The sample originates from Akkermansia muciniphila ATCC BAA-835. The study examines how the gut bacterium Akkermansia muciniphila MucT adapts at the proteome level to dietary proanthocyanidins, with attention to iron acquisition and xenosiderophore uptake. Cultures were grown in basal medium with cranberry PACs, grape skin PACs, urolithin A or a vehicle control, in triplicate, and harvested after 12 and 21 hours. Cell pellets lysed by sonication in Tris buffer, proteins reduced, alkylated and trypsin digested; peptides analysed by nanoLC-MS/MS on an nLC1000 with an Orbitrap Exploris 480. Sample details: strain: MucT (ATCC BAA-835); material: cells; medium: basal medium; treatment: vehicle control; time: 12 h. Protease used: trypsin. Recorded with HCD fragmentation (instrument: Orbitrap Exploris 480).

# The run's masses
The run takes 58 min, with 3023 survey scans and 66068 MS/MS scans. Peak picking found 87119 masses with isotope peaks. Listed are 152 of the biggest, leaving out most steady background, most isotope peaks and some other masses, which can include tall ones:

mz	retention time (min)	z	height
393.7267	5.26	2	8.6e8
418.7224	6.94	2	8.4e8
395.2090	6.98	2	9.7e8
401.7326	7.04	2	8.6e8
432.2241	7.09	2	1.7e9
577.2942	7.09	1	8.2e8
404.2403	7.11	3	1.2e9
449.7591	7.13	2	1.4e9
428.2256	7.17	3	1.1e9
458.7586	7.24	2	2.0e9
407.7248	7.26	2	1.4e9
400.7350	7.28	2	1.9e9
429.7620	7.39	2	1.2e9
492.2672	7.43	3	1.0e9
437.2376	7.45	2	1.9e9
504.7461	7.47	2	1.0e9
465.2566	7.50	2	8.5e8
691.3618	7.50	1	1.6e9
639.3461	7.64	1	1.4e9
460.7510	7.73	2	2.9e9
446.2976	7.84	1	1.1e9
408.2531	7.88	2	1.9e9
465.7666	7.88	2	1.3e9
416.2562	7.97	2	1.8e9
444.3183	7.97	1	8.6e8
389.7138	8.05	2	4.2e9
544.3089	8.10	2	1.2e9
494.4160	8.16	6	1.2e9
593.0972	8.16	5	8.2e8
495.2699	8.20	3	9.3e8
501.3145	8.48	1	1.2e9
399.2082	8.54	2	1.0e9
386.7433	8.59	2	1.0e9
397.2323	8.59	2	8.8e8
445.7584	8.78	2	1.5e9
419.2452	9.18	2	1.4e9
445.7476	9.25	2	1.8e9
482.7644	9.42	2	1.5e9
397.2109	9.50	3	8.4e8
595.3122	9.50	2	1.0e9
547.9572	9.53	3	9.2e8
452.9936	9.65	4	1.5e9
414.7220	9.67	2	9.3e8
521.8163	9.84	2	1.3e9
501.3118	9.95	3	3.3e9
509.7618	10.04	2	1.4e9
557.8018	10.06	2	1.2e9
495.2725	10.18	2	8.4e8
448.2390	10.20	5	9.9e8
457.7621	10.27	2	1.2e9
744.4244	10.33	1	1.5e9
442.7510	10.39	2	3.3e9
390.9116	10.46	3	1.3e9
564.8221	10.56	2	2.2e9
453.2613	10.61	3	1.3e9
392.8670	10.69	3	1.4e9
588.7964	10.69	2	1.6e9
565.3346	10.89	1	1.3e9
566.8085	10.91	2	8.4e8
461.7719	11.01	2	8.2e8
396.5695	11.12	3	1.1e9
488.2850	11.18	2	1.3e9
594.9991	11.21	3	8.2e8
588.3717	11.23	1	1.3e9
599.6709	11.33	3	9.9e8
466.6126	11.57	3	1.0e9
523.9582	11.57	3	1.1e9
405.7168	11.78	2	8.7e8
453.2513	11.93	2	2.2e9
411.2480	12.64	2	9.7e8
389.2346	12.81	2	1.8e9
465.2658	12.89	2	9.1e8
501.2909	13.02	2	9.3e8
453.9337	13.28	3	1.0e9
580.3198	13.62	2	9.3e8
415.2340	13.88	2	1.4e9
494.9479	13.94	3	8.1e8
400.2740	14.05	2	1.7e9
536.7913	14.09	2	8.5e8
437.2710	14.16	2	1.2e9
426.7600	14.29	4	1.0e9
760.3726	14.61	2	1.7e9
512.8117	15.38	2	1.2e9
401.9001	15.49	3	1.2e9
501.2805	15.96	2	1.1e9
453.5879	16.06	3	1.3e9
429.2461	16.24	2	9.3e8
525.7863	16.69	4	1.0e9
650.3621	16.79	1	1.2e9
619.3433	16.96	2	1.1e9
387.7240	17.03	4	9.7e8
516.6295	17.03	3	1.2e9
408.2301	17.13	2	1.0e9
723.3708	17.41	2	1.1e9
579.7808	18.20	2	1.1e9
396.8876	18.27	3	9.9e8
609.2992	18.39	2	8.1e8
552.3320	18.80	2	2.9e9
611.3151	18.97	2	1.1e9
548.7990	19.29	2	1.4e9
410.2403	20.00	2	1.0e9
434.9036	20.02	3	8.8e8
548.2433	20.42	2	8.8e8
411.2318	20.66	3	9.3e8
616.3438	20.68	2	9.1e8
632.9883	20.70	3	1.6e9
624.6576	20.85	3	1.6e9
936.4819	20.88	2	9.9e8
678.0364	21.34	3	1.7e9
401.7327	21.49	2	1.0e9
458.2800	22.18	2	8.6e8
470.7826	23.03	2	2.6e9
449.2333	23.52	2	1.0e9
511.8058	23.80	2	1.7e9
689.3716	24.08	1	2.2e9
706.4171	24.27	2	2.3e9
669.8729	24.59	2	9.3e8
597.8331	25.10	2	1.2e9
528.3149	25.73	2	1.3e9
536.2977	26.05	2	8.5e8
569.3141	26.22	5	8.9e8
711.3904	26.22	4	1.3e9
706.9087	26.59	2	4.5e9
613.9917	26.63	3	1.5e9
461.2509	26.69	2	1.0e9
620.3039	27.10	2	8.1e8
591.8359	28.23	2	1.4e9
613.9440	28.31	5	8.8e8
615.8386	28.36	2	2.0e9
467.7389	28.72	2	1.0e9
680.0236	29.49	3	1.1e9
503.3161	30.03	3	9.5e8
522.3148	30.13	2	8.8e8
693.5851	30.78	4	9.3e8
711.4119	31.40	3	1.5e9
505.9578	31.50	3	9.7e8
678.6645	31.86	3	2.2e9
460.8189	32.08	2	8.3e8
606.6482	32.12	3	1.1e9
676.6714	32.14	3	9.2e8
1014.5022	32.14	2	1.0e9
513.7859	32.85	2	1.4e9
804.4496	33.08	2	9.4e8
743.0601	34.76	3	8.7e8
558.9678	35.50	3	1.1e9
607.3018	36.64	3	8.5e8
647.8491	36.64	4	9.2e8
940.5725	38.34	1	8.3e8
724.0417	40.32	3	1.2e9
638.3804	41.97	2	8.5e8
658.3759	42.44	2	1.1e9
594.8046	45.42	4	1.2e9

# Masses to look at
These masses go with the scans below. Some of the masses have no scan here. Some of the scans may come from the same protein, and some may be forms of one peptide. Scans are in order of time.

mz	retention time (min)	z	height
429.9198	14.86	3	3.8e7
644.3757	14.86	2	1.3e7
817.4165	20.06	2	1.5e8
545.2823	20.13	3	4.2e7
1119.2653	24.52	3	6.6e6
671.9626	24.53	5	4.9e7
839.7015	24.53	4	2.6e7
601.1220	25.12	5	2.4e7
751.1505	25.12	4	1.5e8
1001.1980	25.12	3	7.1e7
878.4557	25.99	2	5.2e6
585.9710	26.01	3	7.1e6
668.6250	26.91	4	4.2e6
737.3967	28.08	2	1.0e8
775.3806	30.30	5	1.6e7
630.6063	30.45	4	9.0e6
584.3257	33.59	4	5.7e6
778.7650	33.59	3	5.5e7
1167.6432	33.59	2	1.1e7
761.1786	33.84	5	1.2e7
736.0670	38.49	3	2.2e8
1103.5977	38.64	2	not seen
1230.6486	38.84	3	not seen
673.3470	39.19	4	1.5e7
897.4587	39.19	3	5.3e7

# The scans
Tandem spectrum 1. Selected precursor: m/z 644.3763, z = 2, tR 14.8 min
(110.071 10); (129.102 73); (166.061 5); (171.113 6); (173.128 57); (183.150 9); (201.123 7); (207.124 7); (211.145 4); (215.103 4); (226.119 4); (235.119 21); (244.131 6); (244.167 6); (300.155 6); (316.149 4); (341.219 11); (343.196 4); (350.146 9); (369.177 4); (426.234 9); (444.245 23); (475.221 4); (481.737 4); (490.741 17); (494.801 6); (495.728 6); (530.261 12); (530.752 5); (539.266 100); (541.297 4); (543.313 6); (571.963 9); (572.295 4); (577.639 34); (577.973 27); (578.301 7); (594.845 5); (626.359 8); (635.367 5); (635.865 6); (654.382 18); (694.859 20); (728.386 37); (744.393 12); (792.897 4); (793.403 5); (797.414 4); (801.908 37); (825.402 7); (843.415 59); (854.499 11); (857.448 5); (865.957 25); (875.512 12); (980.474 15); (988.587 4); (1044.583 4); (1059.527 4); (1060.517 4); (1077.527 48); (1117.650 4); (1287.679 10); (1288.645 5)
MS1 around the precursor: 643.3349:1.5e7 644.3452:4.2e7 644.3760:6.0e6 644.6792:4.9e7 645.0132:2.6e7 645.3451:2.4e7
Top candidate: VAELFEARKPK
Est. probability: 90%
What each peak is: y(1)-H2O at 129.102, y(7) at 875.512, b(3) at 300.155, b(2) at 171.113, prec-NH3²⁺ at 635.865, y(8)²⁺ at 494.801, y(2) at 244.167, prec-H2O²⁺ at 635.367, y(10)²⁺ at 594.845, y(8) at 988.587, b(9) at 1044.583, y(9) at 1117.650

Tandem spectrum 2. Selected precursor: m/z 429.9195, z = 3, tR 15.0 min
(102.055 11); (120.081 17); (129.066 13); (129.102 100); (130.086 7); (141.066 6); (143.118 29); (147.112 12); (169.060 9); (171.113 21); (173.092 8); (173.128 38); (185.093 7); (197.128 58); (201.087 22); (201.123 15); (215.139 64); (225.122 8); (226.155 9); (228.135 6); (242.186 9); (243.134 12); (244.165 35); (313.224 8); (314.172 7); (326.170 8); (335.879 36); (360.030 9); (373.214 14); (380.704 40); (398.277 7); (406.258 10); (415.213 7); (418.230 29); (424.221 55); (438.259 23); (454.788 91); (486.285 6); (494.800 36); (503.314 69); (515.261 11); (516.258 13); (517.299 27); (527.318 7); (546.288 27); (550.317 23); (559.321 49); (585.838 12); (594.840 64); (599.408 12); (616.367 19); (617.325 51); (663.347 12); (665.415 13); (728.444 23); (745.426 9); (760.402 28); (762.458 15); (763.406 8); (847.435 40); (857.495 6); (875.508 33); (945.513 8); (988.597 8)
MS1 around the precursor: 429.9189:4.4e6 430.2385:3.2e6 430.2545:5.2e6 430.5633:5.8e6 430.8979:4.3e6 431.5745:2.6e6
Same neutral mass as scan 1, at another charge and at about the same time. The peaks in common include scan 1's b(2), y(2), y(7), y(8), y(8)²⁺ and y(10)²⁺.
Top candidate: VAELFEARKPK
Est. probability: 99%
What each peak is: y(1)-H2O at 129.102, y(10)²⁺ at 594.840, y(9)²⁺ at 559.321, y(8)²⁺ at 494.800, y(2) at 244.165, y(7) at 875.508, a(2) at 143.118, y(6) at 728.444, y(7)²⁺ at 438.259, y(9)-H2O²⁺ at 550.317, b(2) at 171.113, imm F at 120.081, y(10)-H2O²⁺ at 585.838, y(1) at 147.112, imm E at 102.055, y(2)-H2O at 226.155, y(8) at 988.597, int AEL at 314.172, y(1)-NH3 at 130.086, y(8)-NH3²⁺ at 486.285, y(7)-H2O at 857.495

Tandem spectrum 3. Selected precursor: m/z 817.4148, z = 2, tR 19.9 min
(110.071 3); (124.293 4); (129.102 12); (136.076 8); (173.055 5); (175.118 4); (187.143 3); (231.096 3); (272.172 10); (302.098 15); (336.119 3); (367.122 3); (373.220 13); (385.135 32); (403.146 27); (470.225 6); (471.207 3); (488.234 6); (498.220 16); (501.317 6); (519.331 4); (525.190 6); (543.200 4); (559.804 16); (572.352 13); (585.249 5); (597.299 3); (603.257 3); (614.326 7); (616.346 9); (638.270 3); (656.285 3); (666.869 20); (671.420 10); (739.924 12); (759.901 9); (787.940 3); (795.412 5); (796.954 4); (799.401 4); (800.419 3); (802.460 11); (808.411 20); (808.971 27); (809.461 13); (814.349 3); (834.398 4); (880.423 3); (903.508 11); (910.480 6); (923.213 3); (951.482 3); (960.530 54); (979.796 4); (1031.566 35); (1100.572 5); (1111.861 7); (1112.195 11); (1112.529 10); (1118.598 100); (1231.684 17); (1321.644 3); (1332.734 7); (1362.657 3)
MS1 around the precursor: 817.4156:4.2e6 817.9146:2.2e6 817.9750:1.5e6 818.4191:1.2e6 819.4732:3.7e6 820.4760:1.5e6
Top candidate: DGETISAGTMVAKTPR
Est. probability: 99%
What each peak is: y(11) at 1118.598, y(9) at 960.530, y(10) at 1031.566, b(4)-H2O at 385.135, b(4) at 403.146, prec-H2O²⁺ at 808.411, y(13)²⁺ at 666.869, y(12) at 1231.684, y(11)²⁺ at 559.804, b(5)-H2O at 498.220, b(3) at 302.098, y(5) at 572.352, y(3) at 373.220, y(8) at 903.508, y(7) at 802.460, y(2) at 272.172, y(6) at 671.420, y(12)²⁺ at 616.346, y(15)²⁺ at 759.901, y(13) at 1332.734, y(4) at 501.317, b(2) at 173.055, b(6)-H2O at 585.249, y(1) at 175.118, b(7)-H2O at 656.285, b(14) at 1362.657, b(6) at 603.257, int ET at 231.096
Likely co-fragmented peptide: YDGFAVSYKHPAAVAPAKAPDQAPAQPQNKQ (4+, m/z 817.17): b(3) at 336.119, y(5) at 614.326, y(8) at 910.480, y(12) at 1321.644

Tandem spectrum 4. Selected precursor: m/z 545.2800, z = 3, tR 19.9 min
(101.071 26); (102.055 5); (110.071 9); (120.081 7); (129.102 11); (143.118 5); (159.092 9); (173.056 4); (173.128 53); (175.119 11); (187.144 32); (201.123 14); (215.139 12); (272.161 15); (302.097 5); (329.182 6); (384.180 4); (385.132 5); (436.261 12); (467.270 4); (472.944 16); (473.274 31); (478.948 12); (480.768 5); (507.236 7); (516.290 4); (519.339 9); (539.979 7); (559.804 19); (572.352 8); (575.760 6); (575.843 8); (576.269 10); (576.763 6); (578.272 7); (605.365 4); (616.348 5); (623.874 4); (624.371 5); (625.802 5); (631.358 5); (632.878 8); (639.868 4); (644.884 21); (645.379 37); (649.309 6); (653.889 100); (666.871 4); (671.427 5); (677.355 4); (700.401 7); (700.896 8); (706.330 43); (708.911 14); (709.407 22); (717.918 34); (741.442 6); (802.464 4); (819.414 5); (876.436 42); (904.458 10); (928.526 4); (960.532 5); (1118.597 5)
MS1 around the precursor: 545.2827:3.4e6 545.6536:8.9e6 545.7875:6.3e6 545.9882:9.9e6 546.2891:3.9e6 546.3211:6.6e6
Same neutral mass as scan 3, at another charge and at about the same time. Recurring here: scan 3's y(5), y(6), y(7), y(9), y(11), y(11)²⁺, y(12)²⁺ and y(13)²⁺.
Top candidate: DGETISAGTMVAKTPR
Est. probability: 90%
What each peak is: y(11)²⁺ at 559.804, y(1) at 175.119, y(5) at 572.352, y(9) at 960.532, y(6) at 671.427, y(11) at 1118.597, b(4)-H2O at 385.132, y(12)²⁺ at 616.348, imm E at 102.055, y(9)²⁺ at 480.768, b(3) at 302.097, y(10)²⁺ at 516.290, y(7) at 802.464, y(13)²⁺ at 666.871, b(2) at 173.056
Likely co-fragmented peptide: TLGIGAGQMSR (2+, m/z 545.79): b(2) at 215.139, b(3) at 272.161, y(5) at 578.272, y(6) at 649.309, y(7) at 706.330, y(8) at 819.414, y(9) at 876.436

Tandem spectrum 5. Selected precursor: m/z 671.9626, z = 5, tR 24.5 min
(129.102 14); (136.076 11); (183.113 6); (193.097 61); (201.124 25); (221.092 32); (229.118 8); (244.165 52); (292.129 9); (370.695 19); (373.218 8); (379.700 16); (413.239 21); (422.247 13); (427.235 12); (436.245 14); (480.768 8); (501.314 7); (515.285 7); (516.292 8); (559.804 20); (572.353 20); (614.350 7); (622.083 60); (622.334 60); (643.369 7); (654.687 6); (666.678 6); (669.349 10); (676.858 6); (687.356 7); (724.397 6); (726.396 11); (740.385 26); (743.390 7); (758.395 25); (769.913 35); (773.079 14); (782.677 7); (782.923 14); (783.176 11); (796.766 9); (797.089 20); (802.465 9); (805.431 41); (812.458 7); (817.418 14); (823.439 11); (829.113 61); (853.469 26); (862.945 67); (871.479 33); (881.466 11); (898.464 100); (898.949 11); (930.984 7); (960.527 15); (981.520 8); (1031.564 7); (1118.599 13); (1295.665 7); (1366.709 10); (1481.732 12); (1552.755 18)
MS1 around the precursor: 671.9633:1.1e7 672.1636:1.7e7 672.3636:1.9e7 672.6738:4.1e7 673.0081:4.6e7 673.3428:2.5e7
Relative to scan 4, the neutral mass is about 1721.96 Da heavier. Shared peaks include that scan's y(5), y(7), y(9), y(9)²⁺, y(10)²⁺, y(11) and y(11)²⁺.
Top candidate: EVLAHHAIPAGANLTVKDGETISAGTMVAKTPR
Est. probability: 99%
What each peak is: y(25)³⁺ at 829.113, b(8) at 871.479, b(8)-H2O at 853.469, b(7)-H2O at 740.385, a(2) at 201.124, b(7) at 758.395, b(4) at 413.239, y(5) at 572.353, y(11)²⁺ at 559.804, b(7)-H2O²⁺ at 370.695, b(7)²⁺ at 379.700, y(9) at 960.527, b(8)²⁺ at 436.245, y(23)³⁺ at 773.079, y(16)²⁺ at 817.418, y(11) at 1118.599, b(8)-H2O²⁺ at 427.235, y(17)²⁺ at 881.466, b(6)-H2O at 669.349, y(24)³⁺ at 796.766, y(7) at 802.465, y(3) at 373.218, y(19)²⁺ at 981.520, y(9)²⁺ at 480.768, y(10)²⁺ at 516.292, b(2) at 229.118, y(10) at 1031.564, y(4) at 501.314, b(6) at 687.356, y(18)²⁺ at 930.984, y(19)³⁺ at 654.687
Likely co-fragmented peptide: GYADASVRPDIQEVGVDPK (3+, m/z 672.67): b(2) at 221.092, y(2) at 244.165, b(3) at 292.129, y(5) at 515.285, y(6) at 614.350, y(7) at 743.390

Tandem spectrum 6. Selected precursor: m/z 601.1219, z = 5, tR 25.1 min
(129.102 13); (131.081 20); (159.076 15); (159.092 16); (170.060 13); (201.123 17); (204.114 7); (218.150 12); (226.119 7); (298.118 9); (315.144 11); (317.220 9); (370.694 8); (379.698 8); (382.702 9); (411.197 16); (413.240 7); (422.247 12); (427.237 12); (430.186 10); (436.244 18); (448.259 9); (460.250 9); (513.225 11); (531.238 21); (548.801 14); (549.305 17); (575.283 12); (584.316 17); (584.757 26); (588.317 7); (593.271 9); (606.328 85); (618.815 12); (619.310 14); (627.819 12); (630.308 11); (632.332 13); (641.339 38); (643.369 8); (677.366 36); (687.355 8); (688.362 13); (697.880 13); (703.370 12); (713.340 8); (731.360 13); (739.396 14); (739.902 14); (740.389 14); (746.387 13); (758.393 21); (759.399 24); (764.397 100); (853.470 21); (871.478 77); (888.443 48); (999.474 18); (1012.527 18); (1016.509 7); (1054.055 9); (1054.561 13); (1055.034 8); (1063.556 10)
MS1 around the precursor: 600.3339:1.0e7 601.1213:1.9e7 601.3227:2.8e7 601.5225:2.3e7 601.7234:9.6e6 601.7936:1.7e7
Relative to scan 5, the neutral mass is about 354.20 Da lighter. The peaks in common include scan 5's b(4), b(6), b(7), b(7)²⁺, b(8) and b(8)²⁺. Moved by the same mass: that scan's y(5) to 218.150 (y(2) here), y(7) to 448.259 (y(4) here), y(9) to 606.328 (y(6) here), y(10) to 677.366 (y(7) here), y(11) to 764.397 (y(8) here).
Top candidate: EVLAHHAIPAGANLTVKDGETISAGTMVAK
Est. probability: 99%
What each peak is: y(8) at 764.397, y(6) at 606.328, b(8) at 871.478, b(13)²⁺ at 641.339, y(7) at 677.366, b(8)-H2O at 853.470, b(7) at 758.393, int SA-CO at 131.081, b(8)²⁺ at 436.244, b(20)²⁺ at 1012.527, y(5) at 549.305, a(2) at 201.123, b(12)²⁺ at 584.316, int PAGAN at 411.197, int SA at 159.076, b(11)²⁺ at 548.801, b(7)-H2O at 740.389, b(15)-H2O²⁺ iso1 at 739.902, b(15)-H2O²⁺ at 739.396, y(8)-H2O at 746.387, b(14)²⁺ at 697.880, b(21)-H2O²⁺ iso1 at 1054.561, y(1)-H2O at 129.102, y(2) at 218.150, b(8)-H2O²⁺ at 427.237, y(8)²⁺ at 382.702, b(21)-H2O²⁺ at 1054.055, y(3) at 317.220, y(4) at 448.259, b(7)²⁺ at 379.698, b(7)-H2O²⁺ at 370.694, b(6) at 687.355, b(4) at 413.240, y(6)-H2O at 588.317, int PAG at 226.119
Likely co-fragmented peptide: WQEALDAVDR (2+, m/z 601.79): b(2) at 315.144, y(4) at 460.250, y(6) at 688.362, y(7) at 759.399, y(8) at 888.443

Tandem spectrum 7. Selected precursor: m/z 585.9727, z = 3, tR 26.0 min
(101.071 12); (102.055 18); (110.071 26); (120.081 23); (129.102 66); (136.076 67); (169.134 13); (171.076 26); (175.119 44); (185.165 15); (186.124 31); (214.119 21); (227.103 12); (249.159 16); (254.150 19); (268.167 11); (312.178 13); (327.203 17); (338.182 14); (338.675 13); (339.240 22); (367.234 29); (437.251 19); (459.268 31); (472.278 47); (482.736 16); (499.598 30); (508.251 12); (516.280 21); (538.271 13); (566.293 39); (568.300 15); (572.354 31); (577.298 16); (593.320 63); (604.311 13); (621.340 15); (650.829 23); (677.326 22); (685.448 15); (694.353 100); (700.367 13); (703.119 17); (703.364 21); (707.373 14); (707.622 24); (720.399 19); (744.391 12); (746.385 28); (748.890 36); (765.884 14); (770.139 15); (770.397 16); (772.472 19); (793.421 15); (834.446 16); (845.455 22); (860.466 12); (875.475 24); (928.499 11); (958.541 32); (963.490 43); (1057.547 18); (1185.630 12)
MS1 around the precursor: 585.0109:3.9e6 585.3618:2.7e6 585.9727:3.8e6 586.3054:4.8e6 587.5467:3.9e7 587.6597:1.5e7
Top candidate: LQEHLVNEVQEVYR
Est. probability: 99%
What each peak is: y(5) at 694.353, imm Y at 136.076, y(1) at 175.119, b(8) at 963.490, y(4) at 566.293, imm H at 110.071, y(5)-NH3 at 677.326, y(3) at 437.251, b(6) at 720.399, imm E at 102.055, int LVN at 327.203, b(7) at 834.446, y(6) at 793.421, b(5) at 621.340, y(2) at 338.182, b(5)-NH3 at 604.311, y(5)-H2O²⁺ at 338.675, imm Q at 101.071, b(4) at 508.251

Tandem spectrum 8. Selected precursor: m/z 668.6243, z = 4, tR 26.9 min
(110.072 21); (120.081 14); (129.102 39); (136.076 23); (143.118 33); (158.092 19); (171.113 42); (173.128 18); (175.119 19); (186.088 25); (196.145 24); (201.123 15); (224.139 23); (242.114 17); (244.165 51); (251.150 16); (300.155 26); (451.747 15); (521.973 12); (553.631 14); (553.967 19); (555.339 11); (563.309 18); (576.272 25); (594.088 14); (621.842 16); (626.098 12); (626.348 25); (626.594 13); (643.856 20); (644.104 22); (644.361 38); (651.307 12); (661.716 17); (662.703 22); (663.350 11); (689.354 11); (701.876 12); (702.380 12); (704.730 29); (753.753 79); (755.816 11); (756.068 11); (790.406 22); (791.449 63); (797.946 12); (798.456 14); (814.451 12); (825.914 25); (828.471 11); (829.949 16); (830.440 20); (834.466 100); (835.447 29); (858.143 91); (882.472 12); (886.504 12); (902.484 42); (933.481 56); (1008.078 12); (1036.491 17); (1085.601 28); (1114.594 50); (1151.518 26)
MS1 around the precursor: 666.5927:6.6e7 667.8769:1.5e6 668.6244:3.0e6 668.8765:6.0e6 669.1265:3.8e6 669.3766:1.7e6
Top candidate: VAELFEARKPKDACTIARVEGIVR
Est. probability: 99%
What each peak is: y(22)³⁺ at 834.466, y(23)³⁺ at 858.143, y(20)³⁺ at 753.753, y(21)³⁺ at 791.449, b(20)²⁺ at 1114.594, b(2) at 171.113, y(12)²⁺ at 644.361, a(2) at 143.118, y(19)³⁺ at 704.730, b(3) at 300.155, y(22)⁴⁺ iso1 at 626.348, y(23)⁴⁺ iso1 at 644.104, b(15)²⁺ at 830.440, y(23)⁴⁺ at 643.856, y(1)-NH3 at 158.092, y(1) at 175.119, y(18)³⁺ at 661.716, imm F at 120.081, y(22)⁴⁺ iso2 at 626.594, y(13)²⁺ iso1 at 702.380, y(13)²⁺ at 701.876, y(15)²⁺ at 814.451, y(22)⁴⁺ at 626.098, b(6) at 689.354

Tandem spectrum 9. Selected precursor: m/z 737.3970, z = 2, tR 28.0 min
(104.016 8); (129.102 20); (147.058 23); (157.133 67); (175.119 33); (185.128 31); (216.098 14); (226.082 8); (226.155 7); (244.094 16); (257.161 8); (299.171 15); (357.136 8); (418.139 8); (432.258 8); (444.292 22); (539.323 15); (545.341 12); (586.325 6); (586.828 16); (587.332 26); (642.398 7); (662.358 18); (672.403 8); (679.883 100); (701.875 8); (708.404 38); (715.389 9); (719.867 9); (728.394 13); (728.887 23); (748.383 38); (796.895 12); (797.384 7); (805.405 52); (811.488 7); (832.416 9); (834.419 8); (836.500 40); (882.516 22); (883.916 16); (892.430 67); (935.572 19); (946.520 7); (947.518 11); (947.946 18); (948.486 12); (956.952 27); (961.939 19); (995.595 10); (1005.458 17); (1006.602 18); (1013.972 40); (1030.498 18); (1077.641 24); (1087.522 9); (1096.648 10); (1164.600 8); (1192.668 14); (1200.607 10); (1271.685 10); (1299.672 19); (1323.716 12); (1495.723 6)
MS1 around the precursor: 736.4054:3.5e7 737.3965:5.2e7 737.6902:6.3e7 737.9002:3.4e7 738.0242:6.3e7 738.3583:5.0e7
Top candidate: DAC(pam)TIARVEGIVR
Est. probability: 75%
Not ruled out: something unlisted (25%)
What each peak is: y(12)²⁺ at 679.883, y(1) at 175.119, prec-NH3²⁺ at 728.887, y(8)-NH3 at 882.516, y(4) at 444.292, b(12) at 1299.672, b(9) at 1030.498, prec-H2O²⁺ at 728.394, y(10)-NH3 at 1096.648, a(12) at 1271.685, b(11) at 1200.607, y(9)-NH3 at 995.595, b(10) at 1087.522, y(2)-NH3 at 257.161, y(6) at 672.403

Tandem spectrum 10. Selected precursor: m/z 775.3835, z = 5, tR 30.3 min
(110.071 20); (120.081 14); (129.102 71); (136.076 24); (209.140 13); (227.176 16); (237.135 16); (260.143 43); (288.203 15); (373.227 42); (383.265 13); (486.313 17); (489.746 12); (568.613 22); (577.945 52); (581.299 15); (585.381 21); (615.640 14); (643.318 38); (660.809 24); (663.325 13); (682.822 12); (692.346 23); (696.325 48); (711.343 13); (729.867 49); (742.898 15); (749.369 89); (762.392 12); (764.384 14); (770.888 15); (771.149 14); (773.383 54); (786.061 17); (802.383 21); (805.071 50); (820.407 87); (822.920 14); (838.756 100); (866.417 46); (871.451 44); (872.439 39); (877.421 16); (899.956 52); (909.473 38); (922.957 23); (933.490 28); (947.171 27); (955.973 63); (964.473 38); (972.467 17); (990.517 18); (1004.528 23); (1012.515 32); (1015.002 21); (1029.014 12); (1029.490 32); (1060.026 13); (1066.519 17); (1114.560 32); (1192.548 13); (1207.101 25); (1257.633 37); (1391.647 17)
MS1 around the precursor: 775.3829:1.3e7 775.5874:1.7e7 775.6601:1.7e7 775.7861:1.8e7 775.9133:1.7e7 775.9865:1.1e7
Top candidate: HVIVHEDDHVHLGDQLTEGPVSPEEILDVC(pam)GKER
Est. probability: 35%
Not ruled out: something unlisted (65%)
What each peak is: y(17)-NH3²⁺ at 955.973, y(13)²⁺ at 773.383, b(15)³⁺ at 577.945, y(16)²⁺ at 899.956, y(12)²⁺ at 729.867, b(15)²⁺ at 866.417, y(15)²⁺ at 871.451, y(17)²⁺ at 964.473, y(17)³⁺ at 643.318, b(18)-NH3²⁺ at 1029.490, b(16)²⁺ at 922.957, b(18)³⁺ at 692.346, b(14)²⁺ at 802.383, y(18)²⁺ at 1015.002, imm H at 110.071, y(8) at 990.517, b(19)²⁺ at 1066.519, y(7) at 877.421, b(2) at 237.135, int IL at 227.176, y(15)³⁺ at 581.299, y(13)-H2O²⁺ at 764.384, b(16)³⁺ at 615.640, y(14)²⁺ at 822.920, y(5) at 663.325, a(2) at 209.140, b(19)³⁺ at 711.343, y(6) at 762.392

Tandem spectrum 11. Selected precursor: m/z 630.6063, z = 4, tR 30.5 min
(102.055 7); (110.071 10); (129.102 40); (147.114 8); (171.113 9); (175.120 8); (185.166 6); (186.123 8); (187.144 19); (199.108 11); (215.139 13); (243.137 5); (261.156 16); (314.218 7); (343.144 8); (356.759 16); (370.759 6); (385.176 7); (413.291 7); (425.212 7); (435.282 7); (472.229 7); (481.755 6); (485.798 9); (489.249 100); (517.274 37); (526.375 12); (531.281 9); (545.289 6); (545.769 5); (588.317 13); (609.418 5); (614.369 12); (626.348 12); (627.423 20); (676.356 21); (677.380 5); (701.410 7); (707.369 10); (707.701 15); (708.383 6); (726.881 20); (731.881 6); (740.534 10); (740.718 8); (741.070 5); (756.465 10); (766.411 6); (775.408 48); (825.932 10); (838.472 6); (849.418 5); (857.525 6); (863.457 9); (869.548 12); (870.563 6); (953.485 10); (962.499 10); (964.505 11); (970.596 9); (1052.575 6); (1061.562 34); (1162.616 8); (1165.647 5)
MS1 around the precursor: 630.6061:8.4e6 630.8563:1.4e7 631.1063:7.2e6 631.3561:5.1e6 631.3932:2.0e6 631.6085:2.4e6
Top candidate: GKKVITIETPTGELVDHLVPMNK
Est. probability: 99%
What each peak is: y(4) at 489.249, y(14)²⁺ at 775.408, y(1)-H2O at 129.102, y(14)³⁺ at 517.274, y(12)²⁺ at 676.356, y(13)²⁺ at 726.881, b(6) at 627.423, int IT-CO at 187.144, y(2) at 261.156, int IT at 215.139, y(5) at 588.317, prec-NH3⁴⁺ at 626.348, b(5) at 526.375, b(8) at 869.548, int TP at 199.108, imm H at 110.071, y(8) at 953.485, y(15)²⁺ at 825.932, b(9)²⁺ at 485.798, b(9) at 970.596, int TP-CO at 171.113, y(1) at 147.114, int PMN at 343.144, b(2) at 186.123, y(6) at 701.410, imm E at 102.055, b(4) at 413.291, y(4)-NH3 at 472.229, b(8)²⁺ at 435.282, b(3) at 314.218, int PTGE at 385.176, y(7) at 838.472, y(14)-H2O²⁺ at 766.411, y(9) at 1052.575, b(7)²⁺ at 370.759, y(10) at 1165.647, b(6)-H2O at 609.418

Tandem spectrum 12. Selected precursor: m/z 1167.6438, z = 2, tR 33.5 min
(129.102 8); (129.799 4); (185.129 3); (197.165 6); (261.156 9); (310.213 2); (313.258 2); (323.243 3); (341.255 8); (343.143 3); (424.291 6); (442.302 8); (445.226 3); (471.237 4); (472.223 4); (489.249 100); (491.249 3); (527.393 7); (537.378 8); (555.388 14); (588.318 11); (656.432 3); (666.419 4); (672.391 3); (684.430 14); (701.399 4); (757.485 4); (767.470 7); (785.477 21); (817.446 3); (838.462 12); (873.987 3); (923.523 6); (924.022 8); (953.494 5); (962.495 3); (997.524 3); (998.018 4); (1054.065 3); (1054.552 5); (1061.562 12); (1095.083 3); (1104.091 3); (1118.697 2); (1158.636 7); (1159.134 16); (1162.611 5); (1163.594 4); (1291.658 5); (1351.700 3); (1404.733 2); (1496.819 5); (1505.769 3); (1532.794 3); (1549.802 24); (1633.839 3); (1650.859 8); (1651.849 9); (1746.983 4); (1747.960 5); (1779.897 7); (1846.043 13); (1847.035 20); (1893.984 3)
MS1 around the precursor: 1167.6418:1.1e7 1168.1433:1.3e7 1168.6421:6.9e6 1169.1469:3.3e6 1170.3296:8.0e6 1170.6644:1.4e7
Against scan 11, the neutral mass is about 185.12 Da lighter. Shared peaks include scan 11's y(2), y(4), y(5), y(6), y(7) and y(8). Shifted by that mass: scan 11's b(5) to 341.255 (b(3) here), b(6) to 442.302 (b(4) here), b(8) to 684.430 (b(6) here), b(9) to 785.477 (b(7) here).
Top candidate: KVITIETPTGELVDHLVPMNK
Est. probability: 99%
What each peak is: y(4) at 489.249, y(14) at 1549.802, b(7) at 785.477, b(17) iso1 at 1847.035, prec-NH3²⁺ at 1159.134, b(6) at 684.430, b(5) at 555.388, b(17) at 1846.043, y(7) at 838.462, y(5) at 588.318, y(15) iso1 at 1651.849, y(2) at 261.156, b(4) at 442.302, y(1)-H2O at 129.102, b(17)²⁺ iso1 at 924.022, b(5)-H2O at 537.378, b(3) at 341.255, y(15) at 1650.859, y(16) at 1779.897, b(7)-H2O at 767.470, a(5) at 527.393, prec-H2O²⁺ at 1158.636, b(4)-H2O at 424.291, b(17)²⁺ at 923.523, b(14) at 1496.819, y(8) at 953.494, b(16) at 1746.983, y(4)-NH3 at 472.223, y(18)²⁺ iso1 at 998.018, b(6)-H2O at 666.419, y(4)-H2O at 471.237, a(7) at 757.485, y(6) at 701.399, b(15)²⁺ at 817.446, b(16)²⁺ at 873.987, int PMN at 343.143, y(19)²⁺ at 1054.065, y(20)-NH3²⁺ at 1095.083, a(6) at 656.432, b(3)-H2O at 323.243, y(15)-NH3 at 1633.839, y(12) at 1351.700, y(18)²⁺ at 997.524, y(14)-NH3 at 1532.794, int LVP at 310.213, a(3) at 313.258

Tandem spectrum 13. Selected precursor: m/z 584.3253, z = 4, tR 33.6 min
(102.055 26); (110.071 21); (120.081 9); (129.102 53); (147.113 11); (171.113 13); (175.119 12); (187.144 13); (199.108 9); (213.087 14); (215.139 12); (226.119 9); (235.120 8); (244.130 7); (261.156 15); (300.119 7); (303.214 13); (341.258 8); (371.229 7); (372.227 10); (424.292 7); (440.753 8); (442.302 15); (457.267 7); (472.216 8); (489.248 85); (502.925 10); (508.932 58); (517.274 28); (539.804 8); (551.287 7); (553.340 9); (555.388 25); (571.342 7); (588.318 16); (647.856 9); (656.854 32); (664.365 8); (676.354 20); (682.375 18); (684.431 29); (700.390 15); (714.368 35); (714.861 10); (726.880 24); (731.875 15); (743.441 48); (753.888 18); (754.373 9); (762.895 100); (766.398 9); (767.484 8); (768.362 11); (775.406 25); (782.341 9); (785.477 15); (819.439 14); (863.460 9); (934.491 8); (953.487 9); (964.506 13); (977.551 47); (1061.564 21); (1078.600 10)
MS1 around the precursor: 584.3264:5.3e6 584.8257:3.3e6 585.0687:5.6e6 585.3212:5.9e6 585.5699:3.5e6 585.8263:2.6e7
Same neutral mass as scan 12, in a different charge state and at about the same time. The peaks in common include scan 12's b(4), b(5), b(6), b(7), y(2), y(4), y(5) and y(8).
Top candidate: KVITIETPTGELVDHLVPMNK
Est. probability: 99%
What each peak is: y(4) at 489.248, y(1)-H2O at 129.102, b(6) at 684.431, y(14)³⁺ at 517.274, imm E at 102.055, y(14)²⁺ at 775.406, b(5) at 555.388, y(13)²⁺ at 726.880, imm H at 110.071, y(12)²⁺ at 676.354, y(5) at 588.318, b(4) at 442.302, b(7) at 785.477, y(2) at 261.156, y(1) at 147.113, y(8) at 953.487, y(14)-H2O²⁺ at 766.398, b(3) at 341.258, b(4)-H2O at 424.292, y(2)-NH3 at 244.130, int ITIE at 457.267
Likely co-fragmented peptide: VGSILTELPDSFTPHPTLEKR (4+, m/z 585.07): y(1) at 175.119, y(2) at 303.214, b(6) at 571.342, b(7) at 700.390, y(6) at 743.441, y(8) at 977.551, y(9) at 1078.600

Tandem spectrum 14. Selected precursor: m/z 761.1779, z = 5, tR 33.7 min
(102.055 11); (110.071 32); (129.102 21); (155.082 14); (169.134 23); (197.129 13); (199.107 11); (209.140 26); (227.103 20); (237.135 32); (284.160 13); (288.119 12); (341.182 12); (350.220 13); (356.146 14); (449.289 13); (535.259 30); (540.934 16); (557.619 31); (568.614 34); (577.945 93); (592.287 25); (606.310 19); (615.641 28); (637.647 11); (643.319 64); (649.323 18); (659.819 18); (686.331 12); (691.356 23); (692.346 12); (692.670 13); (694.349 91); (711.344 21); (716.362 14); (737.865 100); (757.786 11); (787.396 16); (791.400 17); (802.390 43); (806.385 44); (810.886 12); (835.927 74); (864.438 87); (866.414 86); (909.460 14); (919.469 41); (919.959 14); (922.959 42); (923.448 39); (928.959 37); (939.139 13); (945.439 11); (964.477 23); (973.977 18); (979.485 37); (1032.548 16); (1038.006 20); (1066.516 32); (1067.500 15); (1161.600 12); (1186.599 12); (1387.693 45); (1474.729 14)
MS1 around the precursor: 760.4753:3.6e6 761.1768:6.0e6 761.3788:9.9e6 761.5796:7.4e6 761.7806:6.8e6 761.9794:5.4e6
Top candidate: HVIVHEDDHVHLGDQLTEGPVSPEEILDVCGKER
Est. probability: 99%
What each peak is: y(13)²⁺ at 737.865, b(15)³⁺ at 577.945, y(12)²⁺ at 694.349, y(16)²⁺ at 864.438, b(15)²⁺ at 866.414, y(15)²⁺ at 835.927, y(12) at 1387.693, y(7) at 806.385, b(14)²⁺ at 802.390, b(16)²⁺ at 922.959, y(8) at 919.469, y(18)²⁺ at 979.485, y(17)²⁺ at 928.959, b(19)²⁺ at 1066.516, imm H at 110.071, b(2) at 237.135, y(15)³⁺ at 557.619, b(14)³⁺ at 535.259, b(16)³⁺ at 615.641, a(2) at 209.140, y(5) at 592.287, int PV-CO at 169.134, b(17)-H2O²⁺ at 964.477, y(6) at 691.356, b(19)³⁺ at 711.344, int PE at 227.103, b(18)²⁺ at 1038.006, b(11)²⁺ at 659.819, b(17)³⁺ at 649.323, y(14)²⁺ at 787.396, y(9) at 1032.548, y(17)-H2O²⁺ at 919.959, int PEE at 356.146, int GP at 155.082, y(13) at 1474.729, b(12)²⁺ at 716.362, int PVS at 284.160, b(4) at 449.289, b(3) at 350.220, int PV at 197.129, y(10) at 1161.600, int TEG at 288.119, int GPVS at 341.182, b(18)³⁺ at 692.346, int PE-CO at 199.107, b(8) at 945.439, imm E at 102.055

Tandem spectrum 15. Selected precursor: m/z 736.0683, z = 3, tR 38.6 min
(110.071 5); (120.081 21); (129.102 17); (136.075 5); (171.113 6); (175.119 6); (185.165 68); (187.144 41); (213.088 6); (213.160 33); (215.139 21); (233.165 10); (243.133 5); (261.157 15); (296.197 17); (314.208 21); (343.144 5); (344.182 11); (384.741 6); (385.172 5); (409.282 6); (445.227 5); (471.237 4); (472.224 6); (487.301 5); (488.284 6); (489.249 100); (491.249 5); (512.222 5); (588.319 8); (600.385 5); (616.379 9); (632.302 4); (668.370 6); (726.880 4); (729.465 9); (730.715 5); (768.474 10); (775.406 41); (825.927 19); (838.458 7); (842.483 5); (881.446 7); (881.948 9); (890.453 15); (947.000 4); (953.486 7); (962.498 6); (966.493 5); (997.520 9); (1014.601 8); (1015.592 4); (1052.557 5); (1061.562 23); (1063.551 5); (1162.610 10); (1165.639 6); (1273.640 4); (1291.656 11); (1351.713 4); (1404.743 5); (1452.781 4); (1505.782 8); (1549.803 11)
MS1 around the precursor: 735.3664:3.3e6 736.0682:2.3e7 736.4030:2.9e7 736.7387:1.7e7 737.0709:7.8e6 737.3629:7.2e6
Compared with scan 13, this peptide measures about 128.09 Da lighter. Shared peaks include scan 13's y(2), y(4), y(5), y(8), y(13)²⁺ and y(14)²⁺. Shifted by that mass: scan 13's b(4) to 314.208 (b(3) here).
Top candidate: VITIETPTGELVDHLVPMNK
Est. probability: 99%
What each peak is: y(4) at 489.249, a(2) at 185.165, int IT-CO at 187.144, y(14)²⁺ at 775.406, b(2) at 213.160, b(3) at 314.208, int IT at 215.139, y(15)²⁺ at 825.927, y(1)-H2O at 129.102, b(3)-H2O at 296.197, y(16)²⁺ at 890.453, y(2) at 261.157, y(14) at 1549.803, int TIE at 344.182, y(18)²⁺ at 997.520, y(16)-NH3²⁺ at 881.948, y(5) at 588.319, b(14) at 1505.782, y(8) at 953.486, y(16)-H2O²⁺ at 881.446, y(7) at 838.458, y(10) at 1165.639, y(4)-NH3 at 472.224, b(4)-H2O at 409.282, y(9) at 1052.557, imm H at 110.071, int PMN at 343.144, int IE at 243.133, int TIET at 445.227, int PTGE at 385.172, y(13)²⁺ at 726.880, y(12) at 1351.713, y(17)²⁺ at 947.000, y(4)-H2O at 471.237
Likely co-fragmented peptide: KFEDSSTGNGAVDAVIKAIER (3+, m/z 736.39): y(1) at 175.119, y(4) at 488.284, y(5) at 616.379, y(6) at 729.465, y(9) at 1014.601

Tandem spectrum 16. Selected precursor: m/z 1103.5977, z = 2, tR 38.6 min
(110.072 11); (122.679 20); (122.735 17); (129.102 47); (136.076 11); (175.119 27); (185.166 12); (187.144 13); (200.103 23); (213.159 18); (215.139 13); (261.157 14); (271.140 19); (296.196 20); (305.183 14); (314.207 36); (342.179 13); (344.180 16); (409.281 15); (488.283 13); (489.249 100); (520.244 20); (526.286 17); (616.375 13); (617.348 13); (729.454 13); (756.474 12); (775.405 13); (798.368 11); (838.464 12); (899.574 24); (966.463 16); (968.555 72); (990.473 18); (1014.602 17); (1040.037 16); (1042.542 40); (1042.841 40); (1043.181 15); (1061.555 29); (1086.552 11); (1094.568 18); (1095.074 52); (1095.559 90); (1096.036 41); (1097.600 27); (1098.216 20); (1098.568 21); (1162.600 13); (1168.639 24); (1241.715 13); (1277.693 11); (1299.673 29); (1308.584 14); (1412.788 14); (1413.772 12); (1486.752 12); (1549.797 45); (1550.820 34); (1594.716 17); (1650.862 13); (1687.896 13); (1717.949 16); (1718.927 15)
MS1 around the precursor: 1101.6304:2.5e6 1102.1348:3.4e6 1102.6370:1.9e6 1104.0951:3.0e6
Same neutral mass as scan 15, in a different charge state and at about the same time. Shared peaks include scan 15's b(2), b(3), y(2), y(4), y(7), y(14) and y(14)²⁺.
Top candidate: VITIETPTGELVDHLVPMNK
Est. probability: 90%
What each peak is: y(4) at 489.249, prec-NH3²⁺ at 1095.074, y(1)-H2O at 129.102, y(14) at 1549.797, b(3) at 314.207, b(3)-H2O at 296.196, b(2) at 213.159, prec-H2O²⁺ at 1094.568, b(16) at 1717.949, int TIE at 344.180, b(4)-H2O at 409.281, y(2) at 261.157, y(14)²⁺ at 775.405, y(15) at 1650.862, y(7) at 838.464, a(2) at 185.166, imm H at 110.072
Likely co-fragmented peptide: KFEDSSTGNGAVDAVIKAIER (2+, m/z 1104.08): y(1) at 175.119, y(4) at 488.283, b(4) at 520.244, y(5) at 616.375, y(12) at 1241.715, y(14) at 1412.788, y(17) at 1687.896

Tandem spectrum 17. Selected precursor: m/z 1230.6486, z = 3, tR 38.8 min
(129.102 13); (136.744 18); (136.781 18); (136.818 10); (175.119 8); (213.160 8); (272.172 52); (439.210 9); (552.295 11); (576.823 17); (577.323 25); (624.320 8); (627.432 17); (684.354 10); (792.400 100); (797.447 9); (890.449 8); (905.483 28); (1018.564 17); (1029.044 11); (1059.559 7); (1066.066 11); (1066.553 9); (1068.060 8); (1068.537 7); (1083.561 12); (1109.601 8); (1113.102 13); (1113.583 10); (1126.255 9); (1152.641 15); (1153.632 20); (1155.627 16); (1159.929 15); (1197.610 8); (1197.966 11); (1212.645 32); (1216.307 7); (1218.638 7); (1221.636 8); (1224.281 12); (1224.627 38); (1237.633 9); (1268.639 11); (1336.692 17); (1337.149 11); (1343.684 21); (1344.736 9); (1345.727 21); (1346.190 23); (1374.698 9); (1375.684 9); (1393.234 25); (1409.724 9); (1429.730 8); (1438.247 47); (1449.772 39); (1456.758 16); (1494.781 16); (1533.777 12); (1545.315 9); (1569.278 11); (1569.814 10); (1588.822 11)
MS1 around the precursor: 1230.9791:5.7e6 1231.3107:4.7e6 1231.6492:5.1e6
Top candidate: VLTEASTLGKTDTLEGFKENVIMGHLIPAGTGFSR
Est. probability: 99%
What each peak is: y(8) at 792.400, y(27)²⁺ at 1438.247, b(27)²⁺ at 1449.772, prec-H2O³⁺ at 1224.627, y(12) at 1212.645, y(9) at 905.483, b(26)²⁺ at 1393.234, y(13) at 1343.684, y(10) at 1018.564, b(25)²⁺ at 1336.692, y(14) at 1456.758, y(11) at 1155.627, y(28)²⁺ at 1494.781, y(33)³⁺ at 1159.929, y(20)²⁺ at 1066.066, y(25)-NH3²⁺ at 1337.149, y(19)-NH3²⁺ at 1029.044, y(30)²⁺ at 1588.822, b(7)-H2O at 684.354, b(8)-H2O at 797.447, y(26)²⁺ at 1409.724, y(29)²⁺ at 1545.315, y(23)²⁺ at 1237.633, y(27)-NH3²⁺ at 1429.730, b(20)²⁺ at 1068.060, y(6) at 624.320, b(2) at 213.160, y(1) at 175.119
Likely co-fragmented peptide: LGMHLAGTSQPEESISYFDEILDPSEPDPVRKK (3+, m/z 1229.27): b(4) at 439.210, b(5) at 552.295, y(5) at 627.432, y(10) at 1152.641

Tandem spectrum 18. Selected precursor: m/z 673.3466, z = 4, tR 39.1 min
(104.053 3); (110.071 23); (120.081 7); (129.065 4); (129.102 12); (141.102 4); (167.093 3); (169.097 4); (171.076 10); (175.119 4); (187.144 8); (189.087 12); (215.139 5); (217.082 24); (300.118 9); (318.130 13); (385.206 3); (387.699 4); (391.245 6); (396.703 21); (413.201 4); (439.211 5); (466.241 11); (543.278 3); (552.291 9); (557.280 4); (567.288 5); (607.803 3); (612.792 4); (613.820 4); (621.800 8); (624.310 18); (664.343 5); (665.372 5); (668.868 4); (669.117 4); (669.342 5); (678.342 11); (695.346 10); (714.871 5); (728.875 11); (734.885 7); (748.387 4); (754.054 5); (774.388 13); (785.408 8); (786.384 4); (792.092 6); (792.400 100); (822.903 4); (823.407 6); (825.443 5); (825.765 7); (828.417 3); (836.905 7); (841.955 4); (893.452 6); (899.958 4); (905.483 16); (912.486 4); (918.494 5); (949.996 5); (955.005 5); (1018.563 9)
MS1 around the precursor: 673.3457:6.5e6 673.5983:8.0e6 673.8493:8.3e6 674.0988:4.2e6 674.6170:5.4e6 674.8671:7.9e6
Relative to scan 17, the neutral mass is about 999.57 Da lighter. Shared peaks include scan 17's y(1), y(6), y(8), y(9) and y(10). Moved by the same mass, divided by the ion's charge: scan 17's b(25)²⁺ to 836.905 (b(15)²⁺ here), b(26)²⁺ to 893.452 (b(16)²⁺ here), b(27)²⁺ to 949.996 (b(17)²⁺ here).
Top candidate: TDTLEGFKENVIMGHLIPAGTGFSR
Est. probability: 99%
What each peak is: y(8) at 792.400, b(2) at 217.082, imm H at 110.071, y(8)²⁺ at 396.703, y(6) at 624.310, y(9) at 905.483, b(3) at 318.130, y(8)-H2O at 774.388, a(2) at 189.087, y(4) at 466.241, y(7) at 695.346, y(10) at 1018.563, b(3)-H2O at 300.118, int TL-CO at 187.144, b(15)²⁺ at 836.905, imm F at 120.081, b(16)²⁺ at 893.452, y(5) at 567.288, y(21)³⁺ at 754.054, int TL at 215.139, b(17)²⁺ at 949.996, y(18)-H2O²⁺ at 955.005, int IMGH at 439.211, b(4)-H2O at 413.201, int PA-CO at 141.102, int PA at 169.097, int AG at 129.065, y(1) at 175.119, y(8)-H2O²⁺ at 387.699, y(17)²⁺ at 899.958, imm M at 104.053

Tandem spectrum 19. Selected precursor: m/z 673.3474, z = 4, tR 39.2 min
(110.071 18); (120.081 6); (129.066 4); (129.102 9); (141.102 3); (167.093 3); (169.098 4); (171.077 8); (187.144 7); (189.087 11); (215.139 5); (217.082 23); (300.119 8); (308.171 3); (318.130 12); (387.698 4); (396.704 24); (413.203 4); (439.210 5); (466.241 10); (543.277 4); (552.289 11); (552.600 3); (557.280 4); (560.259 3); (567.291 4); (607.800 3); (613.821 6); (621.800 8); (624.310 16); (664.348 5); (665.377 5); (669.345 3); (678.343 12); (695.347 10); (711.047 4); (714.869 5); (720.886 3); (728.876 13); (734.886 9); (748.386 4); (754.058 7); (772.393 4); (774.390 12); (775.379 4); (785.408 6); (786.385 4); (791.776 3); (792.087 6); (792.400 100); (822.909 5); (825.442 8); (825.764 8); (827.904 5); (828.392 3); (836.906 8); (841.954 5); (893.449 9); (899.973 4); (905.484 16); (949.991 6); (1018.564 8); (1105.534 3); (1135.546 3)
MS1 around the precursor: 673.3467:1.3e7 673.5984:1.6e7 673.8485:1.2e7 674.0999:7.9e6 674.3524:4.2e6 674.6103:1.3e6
The same precursor as scan 18 and at about the same time. Shared peaks include that scan's y(6), y(7), y(8), y(8)²⁺, y(9), y(10), y(17)²⁺ and y(21)³⁺.
Top candidate: TDTLEGFKENVIMGHLIPAGTGFSR
Est. probability: 99%
What each peak is: y(8) at 792.400, y(8)²⁺ at 396.704, b(2) at 217.082, imm H at 110.071, y(9) at 905.484, y(6) at 624.310, b(3) at 318.130, y(8)-H2O at 774.390, a(2) at 189.087, y(4) at 466.241, y(7) at 695.347, b(16)²⁺ at 893.449, y(10) at 1018.564, b(15)²⁺ at 836.906, b(3)-H2O at 300.119, y(23)³⁺ at 825.442, y(21)³⁺ at 754.058, int TL-CO at 187.144, b(17)²⁺ at 949.991, imm F at 120.081, int IMGH at 439.210, int TL at 215.139, b(15)-H2O²⁺ at 827.904, y(5) at 567.291, y(8)-NH3 at 775.379, y(8)-H2O²⁺ at 387.698, b(4)-H2O at 413.203, y(17)²⁺ at 899.973, int AG at 129.066, int PA at 169.098, y(20)³⁺ at 711.047, b(15)-NH3²⁺ at 828.392, int PA-CO at 141.102, b(5) at 560.259, int GHL at 308.171

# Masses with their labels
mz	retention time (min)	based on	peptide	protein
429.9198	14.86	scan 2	VAELFEARKPK	rpoC
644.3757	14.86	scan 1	VAELFEARKPK	rpoC
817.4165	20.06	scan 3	DGETISAGTMVAKTPR	rpoC
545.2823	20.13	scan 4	DGETISAGTMVAKTPR	rpoC
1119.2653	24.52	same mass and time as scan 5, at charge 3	EVLAHHAIPAGANLTVKDGETISAGTMVAKTPR	rpoC
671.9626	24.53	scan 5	EVLAHHAIPAGANLTVKDGETISAGTMVAKTPR	rpoC
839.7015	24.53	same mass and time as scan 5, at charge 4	EVLAHHAIPAGANLTVKDGETISAGTMVAKTPR	rpoC
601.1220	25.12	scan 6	EVLAHHAIPAGANLTVKDGETISAGTMVAK	rpoC
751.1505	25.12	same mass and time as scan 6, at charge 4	EVLAHHAIPAGANLTVKDGETISAGTMVAK	rpoC
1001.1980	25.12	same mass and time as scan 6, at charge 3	EVLAHHAIPAGANLTVKDGETISAGTMVAK	rpoC
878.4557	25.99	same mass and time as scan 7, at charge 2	LQEHLVNEVQEVYR	rpoC
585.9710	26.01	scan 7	LQEHLVNEVQEVYR	rpoC
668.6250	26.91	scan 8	VAELFEARKPKDACTIARVEGIVR	rpoC
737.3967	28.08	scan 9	DAC(pam)TIARVEGIVR (uncertain)	rpoC, if the peptide is right
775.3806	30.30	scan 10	HVIVHEDDHVHLGDQLTEGPVSPEEILDVC(pam)GKER (only a guess)	rpoC, if the peptide is right
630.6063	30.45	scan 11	GKKVITIETPTGELVDHLVPMNK	rpoC
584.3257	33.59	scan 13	KVITIETPTGELVDHLVPMNK	rpoC
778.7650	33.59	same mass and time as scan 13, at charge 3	KVITIETPTGELVDHLVPMNK	rpoC
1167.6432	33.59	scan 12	KVITIETPTGELVDHLVPMNK	rpoC
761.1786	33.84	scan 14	HVIVHEDDHVHLGDQLTEGPVSPEEILDVCGKER	rpoC
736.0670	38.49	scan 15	VITIETPTGELVDHLVPMNK	rpoC
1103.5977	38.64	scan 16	VITIETPTGELVDHLVPMNK	rpoC
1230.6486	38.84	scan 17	VLTEASTLGKTDTLEGFKENVIMGHLIPAGTGFSR	rpoC
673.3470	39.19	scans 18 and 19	TDTLEGFKENVIMGHLIPAGTGFSR	rpoC
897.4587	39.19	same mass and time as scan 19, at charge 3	TDTLEGFKENVIMGHLIPAGTGFSR	rpoC

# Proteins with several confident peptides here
- Scans 1, 2, 3, 4, 5, 6, 7, 8, 11, 12, 13, 14, 15, 16, 17, 18 and 19: 12 peptides of DNA-directed RNA polymerase subunit beta' (rpoC, B2UQY1). These scans cover residues 1084-1116, 1131-1154, 1163-1233 and 1322-1356 of its 1398 residues. Scans 9 and 10 may belong here too.